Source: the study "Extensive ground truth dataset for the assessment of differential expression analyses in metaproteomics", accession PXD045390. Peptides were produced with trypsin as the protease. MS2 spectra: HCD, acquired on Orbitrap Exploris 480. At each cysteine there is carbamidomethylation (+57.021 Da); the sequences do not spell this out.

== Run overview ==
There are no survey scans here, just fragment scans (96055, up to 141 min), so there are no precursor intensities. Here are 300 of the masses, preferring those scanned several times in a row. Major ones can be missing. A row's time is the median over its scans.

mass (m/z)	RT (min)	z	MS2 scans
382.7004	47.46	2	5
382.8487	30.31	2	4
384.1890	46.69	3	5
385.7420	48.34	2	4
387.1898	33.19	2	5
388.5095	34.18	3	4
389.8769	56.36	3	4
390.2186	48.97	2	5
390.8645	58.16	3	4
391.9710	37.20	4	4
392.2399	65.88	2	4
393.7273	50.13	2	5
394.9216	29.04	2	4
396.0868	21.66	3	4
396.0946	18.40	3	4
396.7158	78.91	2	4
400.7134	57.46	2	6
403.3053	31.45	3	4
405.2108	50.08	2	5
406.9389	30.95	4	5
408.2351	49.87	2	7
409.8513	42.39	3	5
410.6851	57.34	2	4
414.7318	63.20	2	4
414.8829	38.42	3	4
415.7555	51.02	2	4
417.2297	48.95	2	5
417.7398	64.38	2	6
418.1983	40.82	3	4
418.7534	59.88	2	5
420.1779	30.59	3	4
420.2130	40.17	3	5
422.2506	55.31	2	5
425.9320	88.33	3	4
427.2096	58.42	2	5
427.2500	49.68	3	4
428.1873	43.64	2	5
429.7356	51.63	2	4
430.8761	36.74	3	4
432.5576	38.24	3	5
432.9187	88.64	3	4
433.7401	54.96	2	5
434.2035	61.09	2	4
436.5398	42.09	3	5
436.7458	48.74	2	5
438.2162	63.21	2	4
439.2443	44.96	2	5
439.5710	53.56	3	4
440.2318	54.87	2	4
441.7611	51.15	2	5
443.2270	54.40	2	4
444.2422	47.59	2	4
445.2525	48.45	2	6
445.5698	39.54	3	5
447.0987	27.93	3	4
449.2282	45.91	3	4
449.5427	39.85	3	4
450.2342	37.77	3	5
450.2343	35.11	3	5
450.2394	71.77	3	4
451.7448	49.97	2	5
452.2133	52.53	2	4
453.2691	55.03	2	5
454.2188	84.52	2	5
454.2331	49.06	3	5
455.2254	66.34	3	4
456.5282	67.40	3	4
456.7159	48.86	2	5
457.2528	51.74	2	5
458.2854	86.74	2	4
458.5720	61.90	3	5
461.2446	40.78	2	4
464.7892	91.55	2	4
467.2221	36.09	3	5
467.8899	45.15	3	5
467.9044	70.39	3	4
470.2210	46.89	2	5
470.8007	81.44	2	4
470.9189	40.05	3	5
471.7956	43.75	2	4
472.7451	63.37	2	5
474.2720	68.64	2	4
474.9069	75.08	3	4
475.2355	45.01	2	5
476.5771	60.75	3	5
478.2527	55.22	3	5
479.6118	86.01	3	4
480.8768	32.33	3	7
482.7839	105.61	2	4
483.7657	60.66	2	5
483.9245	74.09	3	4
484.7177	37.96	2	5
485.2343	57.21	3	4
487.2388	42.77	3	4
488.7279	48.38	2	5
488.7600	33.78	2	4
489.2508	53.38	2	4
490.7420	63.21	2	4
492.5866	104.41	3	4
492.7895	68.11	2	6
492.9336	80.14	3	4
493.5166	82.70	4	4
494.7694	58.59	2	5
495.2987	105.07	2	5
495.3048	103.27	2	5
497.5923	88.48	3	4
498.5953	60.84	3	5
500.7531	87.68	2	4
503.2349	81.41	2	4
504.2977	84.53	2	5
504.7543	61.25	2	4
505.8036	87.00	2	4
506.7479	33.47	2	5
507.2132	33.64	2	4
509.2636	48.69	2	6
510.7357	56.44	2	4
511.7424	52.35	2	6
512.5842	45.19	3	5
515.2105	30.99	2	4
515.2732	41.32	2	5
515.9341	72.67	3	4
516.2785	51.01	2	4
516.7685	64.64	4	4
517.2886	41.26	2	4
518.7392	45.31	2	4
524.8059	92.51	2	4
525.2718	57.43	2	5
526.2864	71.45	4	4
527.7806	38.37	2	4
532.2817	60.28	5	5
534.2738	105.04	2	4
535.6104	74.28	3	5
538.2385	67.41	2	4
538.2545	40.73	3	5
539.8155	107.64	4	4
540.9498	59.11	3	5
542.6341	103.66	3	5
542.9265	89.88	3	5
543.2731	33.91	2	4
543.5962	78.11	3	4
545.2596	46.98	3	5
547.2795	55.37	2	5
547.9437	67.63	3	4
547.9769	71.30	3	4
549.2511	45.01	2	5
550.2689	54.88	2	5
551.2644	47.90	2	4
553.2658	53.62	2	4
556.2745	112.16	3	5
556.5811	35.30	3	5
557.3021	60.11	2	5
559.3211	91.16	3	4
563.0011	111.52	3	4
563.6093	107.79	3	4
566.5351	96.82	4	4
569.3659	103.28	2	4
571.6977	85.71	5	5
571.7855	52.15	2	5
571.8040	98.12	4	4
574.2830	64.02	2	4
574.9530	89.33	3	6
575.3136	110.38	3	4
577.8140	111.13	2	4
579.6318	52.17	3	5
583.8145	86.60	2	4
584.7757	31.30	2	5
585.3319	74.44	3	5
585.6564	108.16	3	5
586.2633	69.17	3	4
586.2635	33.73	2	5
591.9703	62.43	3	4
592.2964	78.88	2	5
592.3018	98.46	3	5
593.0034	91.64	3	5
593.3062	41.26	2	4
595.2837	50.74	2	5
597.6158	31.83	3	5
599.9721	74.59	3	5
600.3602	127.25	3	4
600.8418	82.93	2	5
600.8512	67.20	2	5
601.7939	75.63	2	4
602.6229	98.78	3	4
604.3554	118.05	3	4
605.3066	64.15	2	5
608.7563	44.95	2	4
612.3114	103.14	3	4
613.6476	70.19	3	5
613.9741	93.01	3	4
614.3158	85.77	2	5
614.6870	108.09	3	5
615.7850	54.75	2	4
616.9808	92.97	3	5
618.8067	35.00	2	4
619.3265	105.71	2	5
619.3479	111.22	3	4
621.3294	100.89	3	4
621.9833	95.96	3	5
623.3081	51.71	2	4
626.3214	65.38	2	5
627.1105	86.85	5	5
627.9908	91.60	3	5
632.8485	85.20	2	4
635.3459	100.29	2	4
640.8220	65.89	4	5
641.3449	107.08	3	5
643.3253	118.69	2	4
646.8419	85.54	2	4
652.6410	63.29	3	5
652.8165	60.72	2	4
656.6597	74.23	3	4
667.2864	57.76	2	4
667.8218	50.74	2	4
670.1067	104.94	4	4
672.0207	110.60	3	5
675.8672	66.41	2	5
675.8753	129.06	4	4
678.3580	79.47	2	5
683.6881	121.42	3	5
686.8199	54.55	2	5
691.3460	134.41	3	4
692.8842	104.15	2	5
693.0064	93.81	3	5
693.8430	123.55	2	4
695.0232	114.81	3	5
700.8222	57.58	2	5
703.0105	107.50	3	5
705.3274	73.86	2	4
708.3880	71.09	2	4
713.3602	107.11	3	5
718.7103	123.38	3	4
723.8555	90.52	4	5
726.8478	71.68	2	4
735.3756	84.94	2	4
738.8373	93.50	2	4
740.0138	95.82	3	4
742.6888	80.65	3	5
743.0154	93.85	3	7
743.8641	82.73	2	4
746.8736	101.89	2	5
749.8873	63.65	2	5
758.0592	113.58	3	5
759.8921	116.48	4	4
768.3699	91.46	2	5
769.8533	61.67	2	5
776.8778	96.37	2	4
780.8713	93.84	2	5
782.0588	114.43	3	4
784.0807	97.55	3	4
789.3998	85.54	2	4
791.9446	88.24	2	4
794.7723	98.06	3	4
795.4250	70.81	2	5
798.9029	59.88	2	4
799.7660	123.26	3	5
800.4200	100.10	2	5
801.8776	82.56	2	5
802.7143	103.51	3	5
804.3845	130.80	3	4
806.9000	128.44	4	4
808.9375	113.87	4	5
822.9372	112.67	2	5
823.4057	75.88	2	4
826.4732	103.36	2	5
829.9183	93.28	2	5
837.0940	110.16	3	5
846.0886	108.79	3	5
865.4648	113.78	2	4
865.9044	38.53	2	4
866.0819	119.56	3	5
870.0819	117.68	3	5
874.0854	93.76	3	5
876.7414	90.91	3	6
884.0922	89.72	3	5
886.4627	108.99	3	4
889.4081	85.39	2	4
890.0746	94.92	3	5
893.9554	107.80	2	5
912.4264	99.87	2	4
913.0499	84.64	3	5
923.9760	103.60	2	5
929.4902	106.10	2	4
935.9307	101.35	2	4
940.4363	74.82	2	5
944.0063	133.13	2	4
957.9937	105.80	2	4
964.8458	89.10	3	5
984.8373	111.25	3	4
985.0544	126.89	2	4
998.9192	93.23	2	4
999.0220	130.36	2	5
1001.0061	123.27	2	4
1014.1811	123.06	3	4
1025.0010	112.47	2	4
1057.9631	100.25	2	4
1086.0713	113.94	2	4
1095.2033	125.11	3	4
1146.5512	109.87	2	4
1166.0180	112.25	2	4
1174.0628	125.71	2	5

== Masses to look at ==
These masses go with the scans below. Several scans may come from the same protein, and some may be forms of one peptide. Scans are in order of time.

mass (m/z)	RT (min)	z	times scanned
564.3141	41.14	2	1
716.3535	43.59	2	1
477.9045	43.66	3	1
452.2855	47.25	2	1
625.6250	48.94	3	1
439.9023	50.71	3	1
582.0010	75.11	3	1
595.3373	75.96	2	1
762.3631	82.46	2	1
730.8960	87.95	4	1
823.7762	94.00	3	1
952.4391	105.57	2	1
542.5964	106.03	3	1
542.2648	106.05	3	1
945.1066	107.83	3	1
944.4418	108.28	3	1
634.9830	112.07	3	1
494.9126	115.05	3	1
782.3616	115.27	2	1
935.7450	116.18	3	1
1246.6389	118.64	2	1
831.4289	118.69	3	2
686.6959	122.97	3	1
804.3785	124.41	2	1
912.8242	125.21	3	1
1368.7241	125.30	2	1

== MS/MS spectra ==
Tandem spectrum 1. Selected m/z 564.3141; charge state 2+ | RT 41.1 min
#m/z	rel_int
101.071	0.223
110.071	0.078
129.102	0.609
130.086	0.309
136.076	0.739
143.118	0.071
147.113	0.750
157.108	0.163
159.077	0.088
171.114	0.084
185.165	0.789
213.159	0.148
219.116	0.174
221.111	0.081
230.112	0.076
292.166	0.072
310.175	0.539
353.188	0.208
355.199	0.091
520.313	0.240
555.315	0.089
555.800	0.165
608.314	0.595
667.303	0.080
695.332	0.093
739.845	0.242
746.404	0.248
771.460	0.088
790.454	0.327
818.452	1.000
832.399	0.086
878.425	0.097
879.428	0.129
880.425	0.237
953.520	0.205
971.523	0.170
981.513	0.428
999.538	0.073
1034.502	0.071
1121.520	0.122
Call: RPPGAEPLYK, probability 99%
Source protein: Acetyltransferase (RL4333, Q1MB63, Rhizobium johnstonii)
Assignments:
129.102: y1-H2O
130.086: y1-NH3
136.076: Imm-Y
147.113: y1
292.166: y2-H2O
310.175: y2
353.188: b7++
520.313: y4
555.800: prec-NH3++
608.314: b6
790.454: a8
818.452: b8
953.520: a9
971.523: y9
981.513: b9

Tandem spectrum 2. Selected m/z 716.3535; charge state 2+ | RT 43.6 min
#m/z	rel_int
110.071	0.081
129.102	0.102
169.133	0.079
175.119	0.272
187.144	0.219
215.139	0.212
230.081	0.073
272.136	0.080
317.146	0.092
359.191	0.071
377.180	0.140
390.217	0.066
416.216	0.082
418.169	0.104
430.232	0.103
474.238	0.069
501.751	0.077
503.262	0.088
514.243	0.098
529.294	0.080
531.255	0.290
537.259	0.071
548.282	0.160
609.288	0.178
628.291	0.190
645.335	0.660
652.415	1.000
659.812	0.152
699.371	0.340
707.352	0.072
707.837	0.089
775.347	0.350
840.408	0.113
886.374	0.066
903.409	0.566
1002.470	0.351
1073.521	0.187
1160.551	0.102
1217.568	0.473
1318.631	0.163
Call: ITGSAVQFNHSDR, probability 99%
Source protein: Glycosylhydrolase (treX, Q1M683, Rhizobium johnstonii)
Assignments:
110.071: Imm-H
175.119: y1
187.144: a2
215.139: b2
272.136: y2-H2O
317.146: int. TGSA
359.191: b4
377.180: y3
430.232: b5
501.751: y8++
514.243: y4
529.294: b6
537.259: y9++
609.288: y11++
628.291: y5
659.812: y12++
707.352: prec-H2O++
707.837: prec-NH3++
775.347: y6
886.374: y7-NH3
903.409: y7
1002.470: y8
1073.521: y9
1160.551: y10
1217.568: y11
1318.631: y12

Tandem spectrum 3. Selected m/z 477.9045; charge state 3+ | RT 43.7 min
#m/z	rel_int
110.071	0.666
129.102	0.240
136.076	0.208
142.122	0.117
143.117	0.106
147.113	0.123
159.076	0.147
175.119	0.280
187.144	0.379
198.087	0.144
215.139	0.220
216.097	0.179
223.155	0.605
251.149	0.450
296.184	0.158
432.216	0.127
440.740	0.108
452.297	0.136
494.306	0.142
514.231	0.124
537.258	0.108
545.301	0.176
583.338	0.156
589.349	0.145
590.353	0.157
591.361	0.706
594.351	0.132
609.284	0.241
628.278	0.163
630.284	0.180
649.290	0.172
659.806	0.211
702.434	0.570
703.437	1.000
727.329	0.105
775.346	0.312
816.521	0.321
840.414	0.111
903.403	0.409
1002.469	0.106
Same neutral mass as scan 2, at another charge and at about the same time. The peaks in common include that scan's y4, y5, y6, y7, y8, y9++, y11++ and y12++.
Call: ITGSAVQFNHSDR, probability 99%
Source protein: Glycosylhydrolase (treX, Q1M683, Rhizobium johnstonii)
Assignments:
110.071: Imm-H
175.119: y1
187.144: a2
198.087: int. GSA-H2O
215.139: b2
216.097: int. GSA
514.231: y4
537.258: y9++
609.284: y11++
628.278: y5
659.806: y12++
775.346: y6
903.403: y7
1002.469: y8
Apparently also in the isolation window: NETREPLPPHLK/3 at m/z 477.60, with y1 147.113, y4 494.306, y5 591.361, b5 630.284, b6 727.329, b7 840.414

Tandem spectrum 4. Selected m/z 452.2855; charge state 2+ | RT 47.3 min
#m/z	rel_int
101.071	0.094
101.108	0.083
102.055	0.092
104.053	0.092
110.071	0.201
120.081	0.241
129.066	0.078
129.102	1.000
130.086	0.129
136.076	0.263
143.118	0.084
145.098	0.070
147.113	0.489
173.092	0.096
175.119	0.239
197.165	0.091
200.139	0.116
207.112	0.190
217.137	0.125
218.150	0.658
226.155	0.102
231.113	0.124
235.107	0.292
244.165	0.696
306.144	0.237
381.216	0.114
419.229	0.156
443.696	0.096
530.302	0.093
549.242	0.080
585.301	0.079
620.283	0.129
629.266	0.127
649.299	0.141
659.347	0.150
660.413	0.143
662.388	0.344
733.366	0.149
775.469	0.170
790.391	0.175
Call: KIAYAIPK, probability 99%
Source protein: Acetyltransferase (RL4333, Q1MB63, Rhizobium johnstonii)
Assignments:
101.108: a1
129.102: y1-H2O
130.086: y1-NH3
136.076: Imm-Y
147.113: y1
226.155: y2-H2O
244.165: y2
306.144: int. AYA
419.229: int. IAYA
530.302: b5-NH3
660.413: b6
662.388: y6
775.469: y7

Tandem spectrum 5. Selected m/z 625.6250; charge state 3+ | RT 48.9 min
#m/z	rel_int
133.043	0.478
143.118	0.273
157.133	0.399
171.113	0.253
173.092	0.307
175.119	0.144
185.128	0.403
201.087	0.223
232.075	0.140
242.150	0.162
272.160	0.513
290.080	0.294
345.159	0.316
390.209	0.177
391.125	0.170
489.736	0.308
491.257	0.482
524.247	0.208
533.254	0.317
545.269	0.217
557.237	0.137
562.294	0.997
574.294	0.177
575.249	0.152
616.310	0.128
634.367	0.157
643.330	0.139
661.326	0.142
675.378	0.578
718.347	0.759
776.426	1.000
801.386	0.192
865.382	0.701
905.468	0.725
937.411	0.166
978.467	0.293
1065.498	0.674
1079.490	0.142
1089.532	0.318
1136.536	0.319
Call: AESDADPVPDQDPAYRK selected as M+1, probability 80%; alternatively none of these, probability 20%
Source protein: Nucleotidyltransferase (RL1943, Q1MHX4, Rhizobium johnstonii), if the peptide is right
Assignments:
173.092: a2
201.087: b2
545.269: y9++
634.367: y5
643.330: y11++
1089.532: y9

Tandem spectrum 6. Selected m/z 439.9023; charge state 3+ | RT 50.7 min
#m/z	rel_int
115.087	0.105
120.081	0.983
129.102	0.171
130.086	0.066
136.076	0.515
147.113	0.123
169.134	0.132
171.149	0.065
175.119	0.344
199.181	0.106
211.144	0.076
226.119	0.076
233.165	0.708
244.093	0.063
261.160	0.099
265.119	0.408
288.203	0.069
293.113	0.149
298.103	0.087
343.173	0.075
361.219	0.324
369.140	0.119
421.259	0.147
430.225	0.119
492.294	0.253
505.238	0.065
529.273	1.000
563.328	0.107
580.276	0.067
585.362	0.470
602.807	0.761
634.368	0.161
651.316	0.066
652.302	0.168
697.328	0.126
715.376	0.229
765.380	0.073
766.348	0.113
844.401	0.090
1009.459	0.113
Call: LFGERPAADSVR, probability 90%
Source protein: Nucleotidyltransferase (RL1943, Q1MHX4, Rhizobium johnstonii)
Assignments:
120.081: Imm-F
175.119: y1
233.165: a2
261.160: b2
343.173: int. GER
361.219: y3
529.273: y10++
602.807: y11++
715.376: y7
Apparently also in the isolation window: QDAAAFVR/2 at m/z 439.23, with b2 244.093, y3 421.259, y4 492.294, y5 563.328, y6 634.368

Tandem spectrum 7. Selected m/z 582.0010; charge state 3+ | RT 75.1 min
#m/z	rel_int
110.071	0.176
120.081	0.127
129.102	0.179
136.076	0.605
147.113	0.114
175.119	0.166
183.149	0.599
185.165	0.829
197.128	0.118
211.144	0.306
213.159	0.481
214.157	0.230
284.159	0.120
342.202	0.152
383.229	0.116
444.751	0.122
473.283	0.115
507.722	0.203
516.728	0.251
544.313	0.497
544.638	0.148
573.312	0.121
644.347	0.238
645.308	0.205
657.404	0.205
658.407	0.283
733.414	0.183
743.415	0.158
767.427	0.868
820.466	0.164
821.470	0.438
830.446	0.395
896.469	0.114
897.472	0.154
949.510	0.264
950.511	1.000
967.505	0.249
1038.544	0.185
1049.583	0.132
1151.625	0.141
Call: LPPSVVLAHSVAVNANR, probability 99%
Source protein: Nucleotidyltransferase (RL1943, Q1MHX4, Rhizobium johnstonii)
Assignments:
110.071: Imm-H
175.119: y1
183.149: a2
211.144: b2
284.159: int. PSV
383.229: int. PSVV
573.312: y5
644.347: y6
743.415: y7
767.427: y15++
830.446: y8
967.505: y9
1038.544: y10
1151.625: y11
Apparently also in the isolation window: IVEYLAVQAR/2 at m/z 581.33, with b2 213.159, b3 342.202, y4 473.283, y6 657.404, y7 820.466, y8 949.510

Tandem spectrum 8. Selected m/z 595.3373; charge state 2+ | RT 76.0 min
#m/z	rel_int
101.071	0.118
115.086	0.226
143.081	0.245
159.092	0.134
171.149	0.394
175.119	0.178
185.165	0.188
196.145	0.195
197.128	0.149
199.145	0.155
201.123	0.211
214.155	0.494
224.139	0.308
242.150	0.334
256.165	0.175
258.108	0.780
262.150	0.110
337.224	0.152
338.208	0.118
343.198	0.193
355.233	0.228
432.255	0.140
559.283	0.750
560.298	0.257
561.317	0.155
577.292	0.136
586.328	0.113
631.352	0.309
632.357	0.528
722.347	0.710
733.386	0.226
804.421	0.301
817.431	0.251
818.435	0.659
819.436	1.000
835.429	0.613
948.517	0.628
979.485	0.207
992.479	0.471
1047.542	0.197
Call: QLIIYPEGTR, probability 90%
Source protein: Acetyltransferase (RL4333, Q1MB63, Rhizobium johnstonii)
Assignments:
101.071: a1
175.119: y1
214.155: a2
224.139: b2-H2O
242.150: b2
337.224: b3-H2O
338.208: b3-NH3
355.233: b3
559.283: y5
586.328: prec-H2O++
722.347: y6
835.429: y7
948.517: y8
Apparently also in the isolation window: VVGMAGVLDSSR/2 at m/z 595.81, with b2 199.145, b3 256.165, y2 262.150, y5 577.292, y7 733.386, y8 804.421, y10 992.479

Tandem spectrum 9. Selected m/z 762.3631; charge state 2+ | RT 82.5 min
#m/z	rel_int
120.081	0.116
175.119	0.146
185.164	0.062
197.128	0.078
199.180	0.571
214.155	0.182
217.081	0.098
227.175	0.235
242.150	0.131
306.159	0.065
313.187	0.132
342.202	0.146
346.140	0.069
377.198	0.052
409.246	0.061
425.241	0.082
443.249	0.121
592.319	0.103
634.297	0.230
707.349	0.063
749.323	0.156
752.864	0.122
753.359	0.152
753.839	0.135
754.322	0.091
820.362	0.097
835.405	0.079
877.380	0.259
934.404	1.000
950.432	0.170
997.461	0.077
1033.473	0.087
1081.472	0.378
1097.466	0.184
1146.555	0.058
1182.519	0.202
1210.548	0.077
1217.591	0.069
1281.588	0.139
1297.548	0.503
Call: LIDTFGGADGAEAMR, probability 99%
Source protein: Amino acid--[acyl-carrier-protein] ligase (RL4595, Q1MAG0, Rhizobium johnstonii)
Assignments:
120.081: Imm-F
175.119: y1
199.180: a2
217.081: int. DT
227.175: b2
306.159: y2
342.202: b3
377.198: y3
425.241: b4-H2O
443.249: b4
634.297: y6
749.323: y7
753.359: prec-H2O++
820.362: y8
877.380: y9
934.404: y10
1081.472: y11
1182.519: y12
1297.548: y13
Apparently also in the isolation window: QLAIM[Oxidation]DQDGFNVR/2 at m/z 761.87, with b2 242.150, b3 313.187, y5 592.319, y6 707.349, y7 835.405, y8 950.432, y9 1097.466, y10 1210.548, y11 1281.588

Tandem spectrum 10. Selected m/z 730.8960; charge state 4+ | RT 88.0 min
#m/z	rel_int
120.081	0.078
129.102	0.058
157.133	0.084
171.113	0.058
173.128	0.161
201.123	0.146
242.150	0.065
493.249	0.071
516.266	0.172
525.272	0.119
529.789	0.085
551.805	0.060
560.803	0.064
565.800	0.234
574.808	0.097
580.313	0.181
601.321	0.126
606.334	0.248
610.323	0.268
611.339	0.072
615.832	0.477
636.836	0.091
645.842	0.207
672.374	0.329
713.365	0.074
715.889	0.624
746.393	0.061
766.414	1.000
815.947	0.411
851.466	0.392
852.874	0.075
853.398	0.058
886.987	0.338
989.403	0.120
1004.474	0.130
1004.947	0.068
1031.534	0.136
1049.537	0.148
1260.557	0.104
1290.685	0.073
Call: GGVAAHIPSTGTVAAVTSIATPTYARPTPR, probability 90%
Source protein: Nucleotidyltransferase (RL1943, Q1MHX4, Rhizobium johnstonii)
Assignments:
171.113: int. VA
173.128: int. TV-CO
201.123: int. TV
242.150: int. VAA
493.249: b6
516.266: b12-H2O++
525.272: b12++
529.789: y9++
565.800: b13-H2O++
574.808: b13++
580.313: y10++
601.321: b14-H2O++
606.334: b7
610.323: b14++
615.832: y11++
636.836: b15-H2O++
645.842: b15++
672.374: y12++
715.889: y13++
766.414: y14++
815.947: y15++
851.466: y16++
886.987: y17++
1031.534: b12-H2O
1049.537: b12
1290.685: b15

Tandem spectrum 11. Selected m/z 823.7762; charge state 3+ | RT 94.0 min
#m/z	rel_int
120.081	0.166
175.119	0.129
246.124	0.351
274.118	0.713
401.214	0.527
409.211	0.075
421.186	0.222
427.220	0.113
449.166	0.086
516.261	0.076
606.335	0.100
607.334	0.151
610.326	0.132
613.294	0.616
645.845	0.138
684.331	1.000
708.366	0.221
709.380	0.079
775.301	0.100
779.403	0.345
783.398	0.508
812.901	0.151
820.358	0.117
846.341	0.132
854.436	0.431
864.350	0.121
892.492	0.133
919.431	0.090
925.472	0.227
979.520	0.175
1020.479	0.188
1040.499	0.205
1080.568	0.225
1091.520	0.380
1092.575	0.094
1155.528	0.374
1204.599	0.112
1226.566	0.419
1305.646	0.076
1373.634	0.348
Relative to scan 10, the neutral mass is about 451.25 Da lighter. Recurring here: that scan's b7, b14++ and b15++.
Call: GGVAAHIPSTGTVAAVTSIATPTYAR, probability 90%
Source protein: Nucleotidyltransferase (RL1943, Q1MHX4, Rhizobium johnstonii)
Assignments:
175.119: y1
516.261: b12-H2O++
606.335: b7
610.326: b14++
645.845: b15++
708.366: y6
779.403: y7
892.492: y8
979.520: y9
1080.568: y10

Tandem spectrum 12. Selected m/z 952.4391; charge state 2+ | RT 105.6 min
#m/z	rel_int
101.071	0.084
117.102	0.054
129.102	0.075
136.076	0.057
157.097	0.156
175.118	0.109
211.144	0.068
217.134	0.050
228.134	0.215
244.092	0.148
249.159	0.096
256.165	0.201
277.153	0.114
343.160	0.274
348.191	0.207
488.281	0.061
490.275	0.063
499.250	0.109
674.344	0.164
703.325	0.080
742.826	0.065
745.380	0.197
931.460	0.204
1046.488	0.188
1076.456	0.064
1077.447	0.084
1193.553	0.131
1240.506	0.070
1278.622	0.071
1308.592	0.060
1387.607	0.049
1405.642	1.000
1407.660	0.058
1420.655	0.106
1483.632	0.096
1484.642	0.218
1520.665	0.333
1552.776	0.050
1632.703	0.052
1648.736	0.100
Call: GVVQDPDFDWAGEEAIR, probability 99%
Source protein: Glycosylhydrolase (treX, Q1M683, Rhizobium johnstonii)
Assignments:
101.071: Imm-Q
129.102: a2
157.097: b2
175.118: y1
228.134: int. VQ
244.092: int. QD
256.165: b3
343.160: int. VQD
488.281: y4
499.250: b5
674.344: y6
703.325: y12++
745.380: y7
931.460: y8
1046.488: y9
1193.553: y10
1308.592: y11
1387.607: y12-H2O
1405.642: y12
1520.665: y13
1648.736: y14

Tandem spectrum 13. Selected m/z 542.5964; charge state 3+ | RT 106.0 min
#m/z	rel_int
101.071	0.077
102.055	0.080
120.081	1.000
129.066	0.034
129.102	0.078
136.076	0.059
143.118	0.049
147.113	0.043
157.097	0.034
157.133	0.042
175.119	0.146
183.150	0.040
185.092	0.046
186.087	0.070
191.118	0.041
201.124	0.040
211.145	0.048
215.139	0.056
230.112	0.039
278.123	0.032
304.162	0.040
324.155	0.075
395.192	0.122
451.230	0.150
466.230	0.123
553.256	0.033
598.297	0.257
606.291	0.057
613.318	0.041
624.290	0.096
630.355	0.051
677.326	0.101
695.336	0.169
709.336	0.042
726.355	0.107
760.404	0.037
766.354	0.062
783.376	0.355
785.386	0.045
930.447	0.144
Call: QTPPEAAFGQFFER selected as M+1, probability 99%
Source protein: Nucleotidyltransferase (RL1943, Q1MHX4, Rhizobium johnstonii)
Assignments:
101.071: a1
102.055: Imm-E
120.081: Imm-F
175.119: y1
186.087: int. GQ
230.112: b2
304.162: y2
324.155: int. PPE
395.192: int. PPEA
451.230: y3
466.230: int. PPEAA
553.256: b5
598.297: y4
606.291: b6-H2O
624.290: b6
677.326: b7-H2O
695.336: b7
709.336: y5-NH3
726.355: y5
766.354: y6-NH3
783.376: y6
930.447: y7

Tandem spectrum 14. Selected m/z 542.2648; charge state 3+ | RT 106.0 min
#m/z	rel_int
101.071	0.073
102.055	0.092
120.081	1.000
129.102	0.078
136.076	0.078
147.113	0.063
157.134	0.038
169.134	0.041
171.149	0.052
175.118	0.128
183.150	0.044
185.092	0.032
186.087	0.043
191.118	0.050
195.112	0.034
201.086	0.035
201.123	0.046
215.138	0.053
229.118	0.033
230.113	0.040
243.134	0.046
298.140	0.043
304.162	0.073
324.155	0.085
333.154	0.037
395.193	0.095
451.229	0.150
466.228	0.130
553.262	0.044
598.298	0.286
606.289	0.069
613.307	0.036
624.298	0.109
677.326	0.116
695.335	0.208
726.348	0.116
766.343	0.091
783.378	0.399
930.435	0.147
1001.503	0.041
Call: QTPPEAAFGQFFER, probability 99%
Source protein: Nucleotidyltransferase (RL1943, Q1MHX4, Rhizobium johnstonii)
Assignments:
101.071: a1
102.055: Imm-E
120.081: Imm-F
175.118: y1
186.087: int. GQ
195.112: int. PP
201.086: int. EA
230.113: b2
298.140: int. PEA
304.162: y2
324.155: int. PPE
333.154: int. FGQ
395.193: int. PPEA
451.229: y3
466.228: int. PPEAA
553.262: b5
598.298: y4
606.289: b6-H2O
624.298: b6
677.326: b7-H2O
695.335: b7
783.378: y6

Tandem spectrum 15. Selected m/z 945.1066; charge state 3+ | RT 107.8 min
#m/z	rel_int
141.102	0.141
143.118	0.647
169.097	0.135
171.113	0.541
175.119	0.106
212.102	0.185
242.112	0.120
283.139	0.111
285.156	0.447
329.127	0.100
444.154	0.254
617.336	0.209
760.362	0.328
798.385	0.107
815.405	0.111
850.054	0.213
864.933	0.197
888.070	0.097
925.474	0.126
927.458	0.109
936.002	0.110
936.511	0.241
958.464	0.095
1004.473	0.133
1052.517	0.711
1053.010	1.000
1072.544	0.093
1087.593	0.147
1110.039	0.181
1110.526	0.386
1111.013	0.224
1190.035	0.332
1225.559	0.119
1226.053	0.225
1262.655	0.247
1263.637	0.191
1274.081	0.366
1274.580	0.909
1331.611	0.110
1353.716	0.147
Call: AVNPACDPYDVLTDRWPEDLNSQR selected as M+2, probability 90%
Source protein: Nucleotidyltransferase (RL1943, Q1MHX4, Rhizobium johnstonii)
Assignments:
143.118: a2
171.113: b2
175.119: y1
283.139: int. NPA
285.156: b3
329.127: int. PAC
444.154: int. PACD
617.336: y5
815.405: y13++
864.933: y14++
958.464: y8
1052.517: y17++
1053.010: y17++ isotope
1190.035: y19++
1225.559: y20++
1226.053: y20++ isotope
1274.081: y21++
1274.580: y21++ isotope

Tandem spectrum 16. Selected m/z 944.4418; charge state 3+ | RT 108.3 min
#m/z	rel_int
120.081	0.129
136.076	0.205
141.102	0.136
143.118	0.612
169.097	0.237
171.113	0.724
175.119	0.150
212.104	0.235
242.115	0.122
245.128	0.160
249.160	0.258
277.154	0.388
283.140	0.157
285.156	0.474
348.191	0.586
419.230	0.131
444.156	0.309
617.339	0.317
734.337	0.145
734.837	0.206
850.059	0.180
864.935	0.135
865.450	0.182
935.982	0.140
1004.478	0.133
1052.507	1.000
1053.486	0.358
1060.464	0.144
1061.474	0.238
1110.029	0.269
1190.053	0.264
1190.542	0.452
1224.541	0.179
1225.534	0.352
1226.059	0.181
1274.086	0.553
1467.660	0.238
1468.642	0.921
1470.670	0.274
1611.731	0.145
Call: AVNPACDPYDVLTDRWPEDLNSQR, probability 90%
Source protein: Nucleotidyltransferase (RL1943, Q1MHX4, Rhizobium johnstonii)
Assignments:
136.076: Imm-Y
141.102: int. PA-CO
143.118: a2
169.097: int. PA
171.113: b2
175.119: y1
212.104: int. NP
283.140: int. NPA
285.156: b3
444.156: int. PACD
617.339: y5
864.935: y14++
1052.507: y17++
1110.029: y18++
1190.053: y19++
1225.534: y20++
1274.086: y21++

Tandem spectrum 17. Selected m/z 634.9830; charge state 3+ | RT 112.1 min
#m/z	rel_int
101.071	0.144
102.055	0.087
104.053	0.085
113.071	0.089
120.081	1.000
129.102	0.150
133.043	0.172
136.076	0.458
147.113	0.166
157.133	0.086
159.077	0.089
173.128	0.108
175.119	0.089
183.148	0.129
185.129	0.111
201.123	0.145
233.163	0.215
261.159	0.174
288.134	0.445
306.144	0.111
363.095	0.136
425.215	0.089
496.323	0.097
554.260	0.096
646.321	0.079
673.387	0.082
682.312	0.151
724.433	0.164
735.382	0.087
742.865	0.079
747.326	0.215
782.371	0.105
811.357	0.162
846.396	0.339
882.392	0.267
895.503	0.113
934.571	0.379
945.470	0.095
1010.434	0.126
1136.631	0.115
Call: GTFLGMCSDPIIDHLVK, probability 99%
Source protein: Glycosylhydrolase (treX, Q1M683, Rhizobium johnstonii)
Assignments:
104.053: Imm-M
120.081: Imm-F
129.102: y1-H2O
133.043: Imm-C(cam)
147.113: y1
159.077: b2
288.134: b3-H2O
306.144: b3
363.095: int. CSD
496.323: y4
724.433: y6
742.865: y13++
934.571: y8
1136.631: y10

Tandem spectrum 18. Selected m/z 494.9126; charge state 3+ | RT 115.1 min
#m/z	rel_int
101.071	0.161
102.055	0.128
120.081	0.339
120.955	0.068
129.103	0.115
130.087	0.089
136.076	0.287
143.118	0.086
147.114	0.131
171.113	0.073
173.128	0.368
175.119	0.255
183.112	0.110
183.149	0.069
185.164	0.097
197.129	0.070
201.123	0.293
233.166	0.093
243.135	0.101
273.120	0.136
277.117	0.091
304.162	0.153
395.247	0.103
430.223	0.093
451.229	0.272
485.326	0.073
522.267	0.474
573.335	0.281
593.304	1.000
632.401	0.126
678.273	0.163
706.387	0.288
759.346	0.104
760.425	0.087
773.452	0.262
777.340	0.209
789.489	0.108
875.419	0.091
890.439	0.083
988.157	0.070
Call: SGQFEEVIAAFER, probability 99%
Source protein: Amino acid--[acyl-carrier-protein] ligase (RL4595, Q1MAG0, Rhizobium johnstonii)
Assignments:
101.071: Imm-Q
102.055: Imm-E
120.081: Imm-F
175.119: y1
273.120: b3
277.117: int. FE
304.162: y2
451.229: y3
522.267: y4
593.304: y5
678.273: b6
706.387: y6
777.340: b7

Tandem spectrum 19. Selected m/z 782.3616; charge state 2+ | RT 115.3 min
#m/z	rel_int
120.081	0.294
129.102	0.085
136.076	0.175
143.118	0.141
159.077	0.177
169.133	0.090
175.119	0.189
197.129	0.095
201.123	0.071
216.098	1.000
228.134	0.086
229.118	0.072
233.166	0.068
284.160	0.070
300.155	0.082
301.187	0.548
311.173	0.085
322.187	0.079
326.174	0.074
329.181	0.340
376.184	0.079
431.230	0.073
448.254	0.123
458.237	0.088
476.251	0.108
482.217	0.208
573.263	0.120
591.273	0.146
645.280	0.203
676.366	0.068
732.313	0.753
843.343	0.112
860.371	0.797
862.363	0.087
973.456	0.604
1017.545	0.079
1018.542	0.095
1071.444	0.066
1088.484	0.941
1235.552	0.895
Call: TGGLFDLQSYCFR, probability 90%
Source protein: Amino acid--[acyl-carrier-protein] ligase (RL4595, Q1MAG0, Rhizobium johnstonii)
Assignments:
120.081: Imm-F
136.076: Imm-Y
159.077: b2
175.119: y1
201.123: int. DL-CO
216.098: b3
228.134: int. GGL
229.118: int. DL
301.187: a4
311.173: b4-H2O
322.187: y2
329.181: b4
376.184: int. LFD
448.254: a5
458.237: b5-H2O
476.251: b5
482.217: y3
573.263: b6-H2O
591.273: b6
645.280: y4
732.313: y5
843.343: y6-NH3
860.371: y6
973.456: y7
1088.484: y8
1235.552: y9

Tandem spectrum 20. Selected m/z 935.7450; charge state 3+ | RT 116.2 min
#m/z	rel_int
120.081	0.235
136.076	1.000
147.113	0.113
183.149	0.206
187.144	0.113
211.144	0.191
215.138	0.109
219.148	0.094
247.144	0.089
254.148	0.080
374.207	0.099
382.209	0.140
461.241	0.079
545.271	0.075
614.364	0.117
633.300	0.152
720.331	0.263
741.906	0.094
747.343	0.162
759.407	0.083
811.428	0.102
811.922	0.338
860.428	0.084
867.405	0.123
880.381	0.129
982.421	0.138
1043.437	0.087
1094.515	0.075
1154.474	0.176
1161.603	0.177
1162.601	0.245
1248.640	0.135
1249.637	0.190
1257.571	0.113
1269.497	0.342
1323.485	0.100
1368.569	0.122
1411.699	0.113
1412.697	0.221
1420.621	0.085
Call: no confident match

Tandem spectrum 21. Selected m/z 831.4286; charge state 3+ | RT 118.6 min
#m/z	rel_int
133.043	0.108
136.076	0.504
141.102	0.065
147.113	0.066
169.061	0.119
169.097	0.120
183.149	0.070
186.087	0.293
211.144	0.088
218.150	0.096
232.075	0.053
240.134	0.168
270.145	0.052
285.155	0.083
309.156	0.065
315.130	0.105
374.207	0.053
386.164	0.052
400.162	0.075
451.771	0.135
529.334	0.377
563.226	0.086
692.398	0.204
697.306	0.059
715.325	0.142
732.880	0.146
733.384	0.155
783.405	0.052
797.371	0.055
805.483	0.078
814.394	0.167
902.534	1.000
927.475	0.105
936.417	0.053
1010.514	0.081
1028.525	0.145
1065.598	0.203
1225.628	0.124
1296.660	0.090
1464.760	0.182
Call: GQEATDIVLTPAACYPLYPTIAK, probability 99%
Source protein: Amino acid--[acyl-carrier-protein] ligase (RL4595, Q1MAG0, Rhizobium johnstonii)
Assignments:
133.043: Imm-C(cam)
136.076: Imm-Y
141.102: int. PA-CO
147.113: y1
169.061: b2-NH3
169.097: int. PA
183.149: int. PL-CO
186.087: b2
211.144: int. PL
218.150: y2
232.075: int. AC
240.134: int. PAA
270.145: int. TPA
315.130: b3
374.207: int. YPL
386.164: b4
400.162: int. PAAC
451.771: y8++
529.334: y5
563.226: int. PAACY
692.398: y6
715.325: b7
732.880: y13++
733.384: y13++ isotope
783.405: y14++
797.371: b8-NH3
805.483: y7
814.394: b8
902.534: y8
927.475: b9
1010.514: b10-H2O
1028.525: b10
1065.598: y9
1225.628: y10
1296.660: y11
1464.760: y13

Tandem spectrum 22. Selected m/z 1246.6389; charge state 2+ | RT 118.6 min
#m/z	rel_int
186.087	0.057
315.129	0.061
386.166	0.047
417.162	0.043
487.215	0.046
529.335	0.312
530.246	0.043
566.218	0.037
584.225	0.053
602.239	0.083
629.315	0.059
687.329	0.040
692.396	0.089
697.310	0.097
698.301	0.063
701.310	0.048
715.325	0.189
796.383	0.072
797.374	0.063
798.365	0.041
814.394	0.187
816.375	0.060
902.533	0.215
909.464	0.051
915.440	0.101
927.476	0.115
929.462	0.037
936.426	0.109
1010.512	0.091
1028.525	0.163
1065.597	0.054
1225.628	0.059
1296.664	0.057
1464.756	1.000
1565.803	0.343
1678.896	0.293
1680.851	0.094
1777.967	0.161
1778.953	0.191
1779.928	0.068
Same neutral mass as scan 21, in a different charge state and at about the same time. The peaks in common include scan 21's b10, y5, y6, y8, y9, y10, y11 and y13.
Call: GQEATDIVLTPAACYPLYPTIAK, probability 99%
Source protein: Amino acid--[acyl-carrier-protein] ligase (RL4595, Q1MAG0, Rhizobium johnstonii)
Assignments:
186.087: b2
315.129: b3
386.166: b4
417.162: int. EATD
487.215: b5
529.335: y5
584.225: b6-H2O
602.239: b6
687.329: a7
692.396: y6
697.310: b7-H2O
698.301: b7-NH3
715.325: b7
796.383: b8-H2O
797.374: b8-NH3
814.394: b8
902.533: y8
909.464: b9-H2O
927.476: b9
1010.512: b10-H2O
1028.525: b10
1065.597: y9
1225.628: y10
1296.664: y11
1464.756: y13
1565.803: y14
1678.896: y15
1777.967: y16

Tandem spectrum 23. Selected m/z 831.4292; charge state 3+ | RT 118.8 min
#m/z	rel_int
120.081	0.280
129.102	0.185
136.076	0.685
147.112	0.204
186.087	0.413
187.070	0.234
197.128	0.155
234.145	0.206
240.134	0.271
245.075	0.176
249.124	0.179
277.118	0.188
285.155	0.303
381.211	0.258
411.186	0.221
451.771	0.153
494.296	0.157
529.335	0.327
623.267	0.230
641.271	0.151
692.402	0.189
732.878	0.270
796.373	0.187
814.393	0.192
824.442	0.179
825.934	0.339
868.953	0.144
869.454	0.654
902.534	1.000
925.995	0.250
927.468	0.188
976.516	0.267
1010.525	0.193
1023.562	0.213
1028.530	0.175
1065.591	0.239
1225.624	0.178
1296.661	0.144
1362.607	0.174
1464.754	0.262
The same precursor as scan 21 and at about the same time. The peaks in common include that scan's y6, y8, y8++, y9, y10, y11, y13 and y13++.
Call: GQEATDIVLTPAACYPLYPTIAK, probability 99%
Source protein: Amino acid--[acyl-carrier-protein] ligase (RL4595, Q1MAG0, Rhizobium johnstonii)
Assignments:
129.102: y1-H2O
136.076: Imm-Y
147.112: y1
186.087: b2
240.134: int. PAA
451.771: y8++
529.335: y5
692.402: y6
732.878: y13++
796.373: b8-H2O
814.393: b8
902.534: y8
927.468: b9
1010.525: b10-H2O
1028.530: b10
1065.591: y9
1225.624: y10
1296.661: y11
1464.754: y13

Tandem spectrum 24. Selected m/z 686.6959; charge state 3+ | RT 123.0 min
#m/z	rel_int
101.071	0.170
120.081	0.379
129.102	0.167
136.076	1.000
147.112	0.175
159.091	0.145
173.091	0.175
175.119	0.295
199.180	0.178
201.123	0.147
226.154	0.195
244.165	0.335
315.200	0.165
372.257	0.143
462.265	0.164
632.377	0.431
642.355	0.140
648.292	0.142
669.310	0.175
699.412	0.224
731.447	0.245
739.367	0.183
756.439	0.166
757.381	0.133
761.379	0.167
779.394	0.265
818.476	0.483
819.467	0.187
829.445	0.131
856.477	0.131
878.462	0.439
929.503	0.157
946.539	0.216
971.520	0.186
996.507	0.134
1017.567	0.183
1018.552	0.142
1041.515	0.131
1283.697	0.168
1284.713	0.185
Call: EPENPVIVYAQSVAVFAPK, probability 90%
Source protein: Glycosylhydrolase (treX, Q1M683, Rhizobium johnstonii)
Assignments:
101.071: Imm-Q
120.081: Imm-F
129.102: y1-H2O
136.076: Imm-Y
147.112: y1
226.154: y2-H2O
244.165: y2
315.200: y3
462.265: y4
632.377: y6
648.292: b6-H2O
731.447: y7
761.379: b7-H2O
779.394: b7
818.476: y8
878.462: b8
929.503: y9-NH3
946.539: y9
1017.567: y10
1041.515: b9

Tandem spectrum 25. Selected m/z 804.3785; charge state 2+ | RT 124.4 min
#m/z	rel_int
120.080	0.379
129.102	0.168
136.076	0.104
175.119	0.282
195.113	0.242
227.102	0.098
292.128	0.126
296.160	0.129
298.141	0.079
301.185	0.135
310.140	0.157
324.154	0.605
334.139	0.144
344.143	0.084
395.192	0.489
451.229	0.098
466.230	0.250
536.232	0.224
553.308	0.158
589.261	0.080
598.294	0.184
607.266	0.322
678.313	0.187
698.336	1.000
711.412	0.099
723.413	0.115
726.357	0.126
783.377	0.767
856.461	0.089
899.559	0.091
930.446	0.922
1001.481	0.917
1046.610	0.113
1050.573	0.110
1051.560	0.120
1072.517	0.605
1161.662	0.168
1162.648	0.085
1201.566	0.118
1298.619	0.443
Against scan 14, the neutral mass is about 17.03 Da lighter. Recurring here: that scan's y1, y3, y4 and y6. Moved by the same mass: scan 14's b5 to 536.232, b6 to 607.266, b7 to 678.313.
Call: [Gln->pyro-Glu]-QTPPEAAFGQFFER, probability 99%
Source protein: Nucleotidyltransferase (RL1943, Q1MHX4, Rhizobium johnstonii)
Assignments:
120.080: Imm-F
175.119: y1
195.113: int. PP
227.102: int. PE
292.128: b3-H2O
296.160: int. TPP
298.141: int. PEA
310.140: b3
324.154: int. PPE
395.192: int. PPEA
451.229: y3
466.230: int. PPEAA
536.232: b5
589.261: b6-H2O
598.294: y4
607.266: b6
678.313: b7
698.336: y12++
726.357: y5
783.377: y6
930.446: y7
1001.481: y8
1072.517: y9
1201.566: y10
1298.619: y11

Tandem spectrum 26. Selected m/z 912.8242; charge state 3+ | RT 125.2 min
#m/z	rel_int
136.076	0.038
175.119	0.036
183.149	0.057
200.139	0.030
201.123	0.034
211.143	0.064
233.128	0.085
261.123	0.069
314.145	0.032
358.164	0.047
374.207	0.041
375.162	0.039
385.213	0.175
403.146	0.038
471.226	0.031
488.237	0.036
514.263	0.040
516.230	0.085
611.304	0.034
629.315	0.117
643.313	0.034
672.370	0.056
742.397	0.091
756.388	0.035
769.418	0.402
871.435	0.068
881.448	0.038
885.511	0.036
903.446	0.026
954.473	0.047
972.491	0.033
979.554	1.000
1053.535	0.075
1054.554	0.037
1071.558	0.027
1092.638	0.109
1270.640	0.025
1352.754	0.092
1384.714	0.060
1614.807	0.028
Call: ASDELLLETVAQNPYLPLPPTAVER, probability 99%
Source protein: Acetyltransferase (RL4333, Q1MB63, Rhizobium johnstonii)
Assignments:
136.076: Imm-Y
175.119: y1
183.149: int. LP-CO
201.123: int. TV
211.143: int. LP
233.128: int. PY-CO
261.123: int. PY
314.145: int. AQN
374.207: int. PYL
385.213: y7++
403.146: b4
488.237: a5
516.230: b5
611.304: b6-H2O
629.315: b6
672.370: y6
742.397: b7
769.418: y7
871.435: b8
954.473: b9-H2O
972.491: b9
979.554: y9
1053.535: b10-H2O
1071.558: b10
1092.638: y10
1270.640: b12
1352.754: y12

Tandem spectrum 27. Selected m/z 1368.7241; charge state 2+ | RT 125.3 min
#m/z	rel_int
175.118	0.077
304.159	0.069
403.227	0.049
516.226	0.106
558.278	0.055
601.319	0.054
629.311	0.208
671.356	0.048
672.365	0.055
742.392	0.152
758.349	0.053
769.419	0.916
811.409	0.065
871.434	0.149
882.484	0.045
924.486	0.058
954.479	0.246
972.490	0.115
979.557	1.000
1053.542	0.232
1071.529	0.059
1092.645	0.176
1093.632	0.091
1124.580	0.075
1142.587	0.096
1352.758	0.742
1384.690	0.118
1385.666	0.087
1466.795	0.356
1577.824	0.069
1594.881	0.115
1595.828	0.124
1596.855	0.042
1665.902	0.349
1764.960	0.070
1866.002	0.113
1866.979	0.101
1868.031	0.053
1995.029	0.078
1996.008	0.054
Same neutral mass as scan 26, at another charge and at about the same time. Recurring here: that scan's b8, b9, y1, y6, y7, y9, y10 and y12.
Call: ASDELLLETVAQNPYLPLPPTAVER, probability 99%
Source protein: Acetyltransferase (RL4333, Q1MB63, Rhizobium johnstonii)
Assignments:
175.118: y1
304.159: y2
403.227: y3
516.226: b5
558.278: y5-NH3
601.319: a6
629.311: b6
672.365: y6
742.392: b7
769.419: y7
871.434: b8
954.479: b9-H2O
972.490: b9
979.557: y9
1053.542: b10-H2O
1092.645: y10
1124.580: b11-H2O
1142.587: b11
1352.758: y12
1384.690: b13
1466.795: y13
1577.824: y14-NH3
1594.881: y14
1665.902: y15
1764.960: y16
1866.002: y17
1995.029: y18

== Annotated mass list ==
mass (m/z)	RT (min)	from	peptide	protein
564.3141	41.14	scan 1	RPPGAEPLYK	Acetyltransferase (Q1MB63)
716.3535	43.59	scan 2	ITGSAVQFNHSDR	treX
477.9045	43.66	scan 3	ITGSAVQFNHSDR	treX
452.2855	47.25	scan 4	KIAYAIPK	Acetyltransferase (Q1MB63)
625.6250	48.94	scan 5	AESDADPVPDQDPAYRK selected as M+1 (uncertain)	Nucleotidyltransferase (Q1MHX4), if the peptide is right
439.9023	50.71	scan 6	LFGERPAADSVR	Nucleotidyltransferase (Q1MHX4)
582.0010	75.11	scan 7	LPPSVVLAHSVAVNANR	Nucleotidyltransferase (Q1MHX4)
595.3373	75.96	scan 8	QLIIYPEGTR	Acetyltransferase (Q1MB63)
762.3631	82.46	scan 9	LIDTFGGADGAEAMR	Amino acid--[acyl-carrier-protein] ligase (Q1MAG0)
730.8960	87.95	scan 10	GGVAAHIPSTGTVAAVTSIATPTYARPTPR	Nucleotidyltransferase (Q1MHX4)
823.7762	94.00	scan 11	GGVAAHIPSTGTVAAVTSIATPTYAR	Nucleotidyltransferase (Q1MHX4)
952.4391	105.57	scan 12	GVVQDPDFDWAGEEAIR	treX
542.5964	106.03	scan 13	QTPPEAAFGQFFER selected as M+1	Nucleotidyltransferase (Q1MHX4)
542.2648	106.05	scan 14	QTPPEAAFGQFFER	Nucleotidyltransferase (Q1MHX4)
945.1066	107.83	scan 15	AVNPACDPYDVLTDRWPEDLNSQR selected as M+2	Nucleotidyltransferase (Q1MHX4)
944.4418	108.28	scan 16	AVNPACDPYDVLTDRWPEDLNSQR	Nucleotidyltransferase (Q1MHX4)
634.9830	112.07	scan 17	GTFLGMCSDPIIDHLVK	treX
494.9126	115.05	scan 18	SGQFEEVIAAFER	Amino acid--[acyl-carrier-protein] ligase (Q1MAG0)
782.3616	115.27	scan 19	TGGLFDLQSYCFR	Amino acid--[acyl-carrier-protein] ligase (Q1MAG0)
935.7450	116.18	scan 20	no label	-
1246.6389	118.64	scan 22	GQEATDIVLTPAACYPLYPTIAK	Amino acid--[acyl-carrier-protein] ligase (Q1MAG0)
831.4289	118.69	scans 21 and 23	GQEATDIVLTPAACYPLYPTIAK	Amino acid--[acyl-carrier-protein] ligase (Q1MAG0)
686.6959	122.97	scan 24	EPENPVIVYAQSVAVFAPK	treX
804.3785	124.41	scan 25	[Gln->pyro-Glu]-QTPPEAAFGQFFER	Nucleotidyltransferase (Q1MHX4)
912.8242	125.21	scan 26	ASDELLLETVAQNPYLPLPPTAVER	Acetyltransferase (Q1MB63)
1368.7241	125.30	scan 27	ASDELLLETVAQNPYLPLPPTAVER	Acetyltransferase (Q1MB63)

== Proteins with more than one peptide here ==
- Scans 1, 4, 8, 26 and 27: 4 peptides of Acetyltransferase (RL4333, Q1MB63, Rhizobium johnstonii). These scans cover residues 40-47, 151-170 and 235-259 of its 271 residues.
- Scans 2, 3, 12, 17 and 24: 4 peptides of Glycosylhydrolase (treX, Q1M683, Rhizobium johnstonii). These scans cover residues 139-155, 184-200, 429-441 and 675-693 of its 718 residues.
- Scans 6, 7, 10, 11, 13, 14, 15, 16 and 25: 6 peptides of Nucleotidyltransferase (RL1943, Q1MHX4, Rhizobium johnstonii). These scans cover residues 186-199, 255-271, 302-325, 357-368 and 380-409 of its 415 residues. Scan 5 may belong here too.
- Scans 9, 18, 19, 21, 22 and 23: 4 peptides of Amino acid--[acyl-carrier-protein] ligase (RL4595, Q1MAG0, Rhizobium johnstonii). These scans cover residues 32-59, 111-133 and 140-152 of its 305 residues.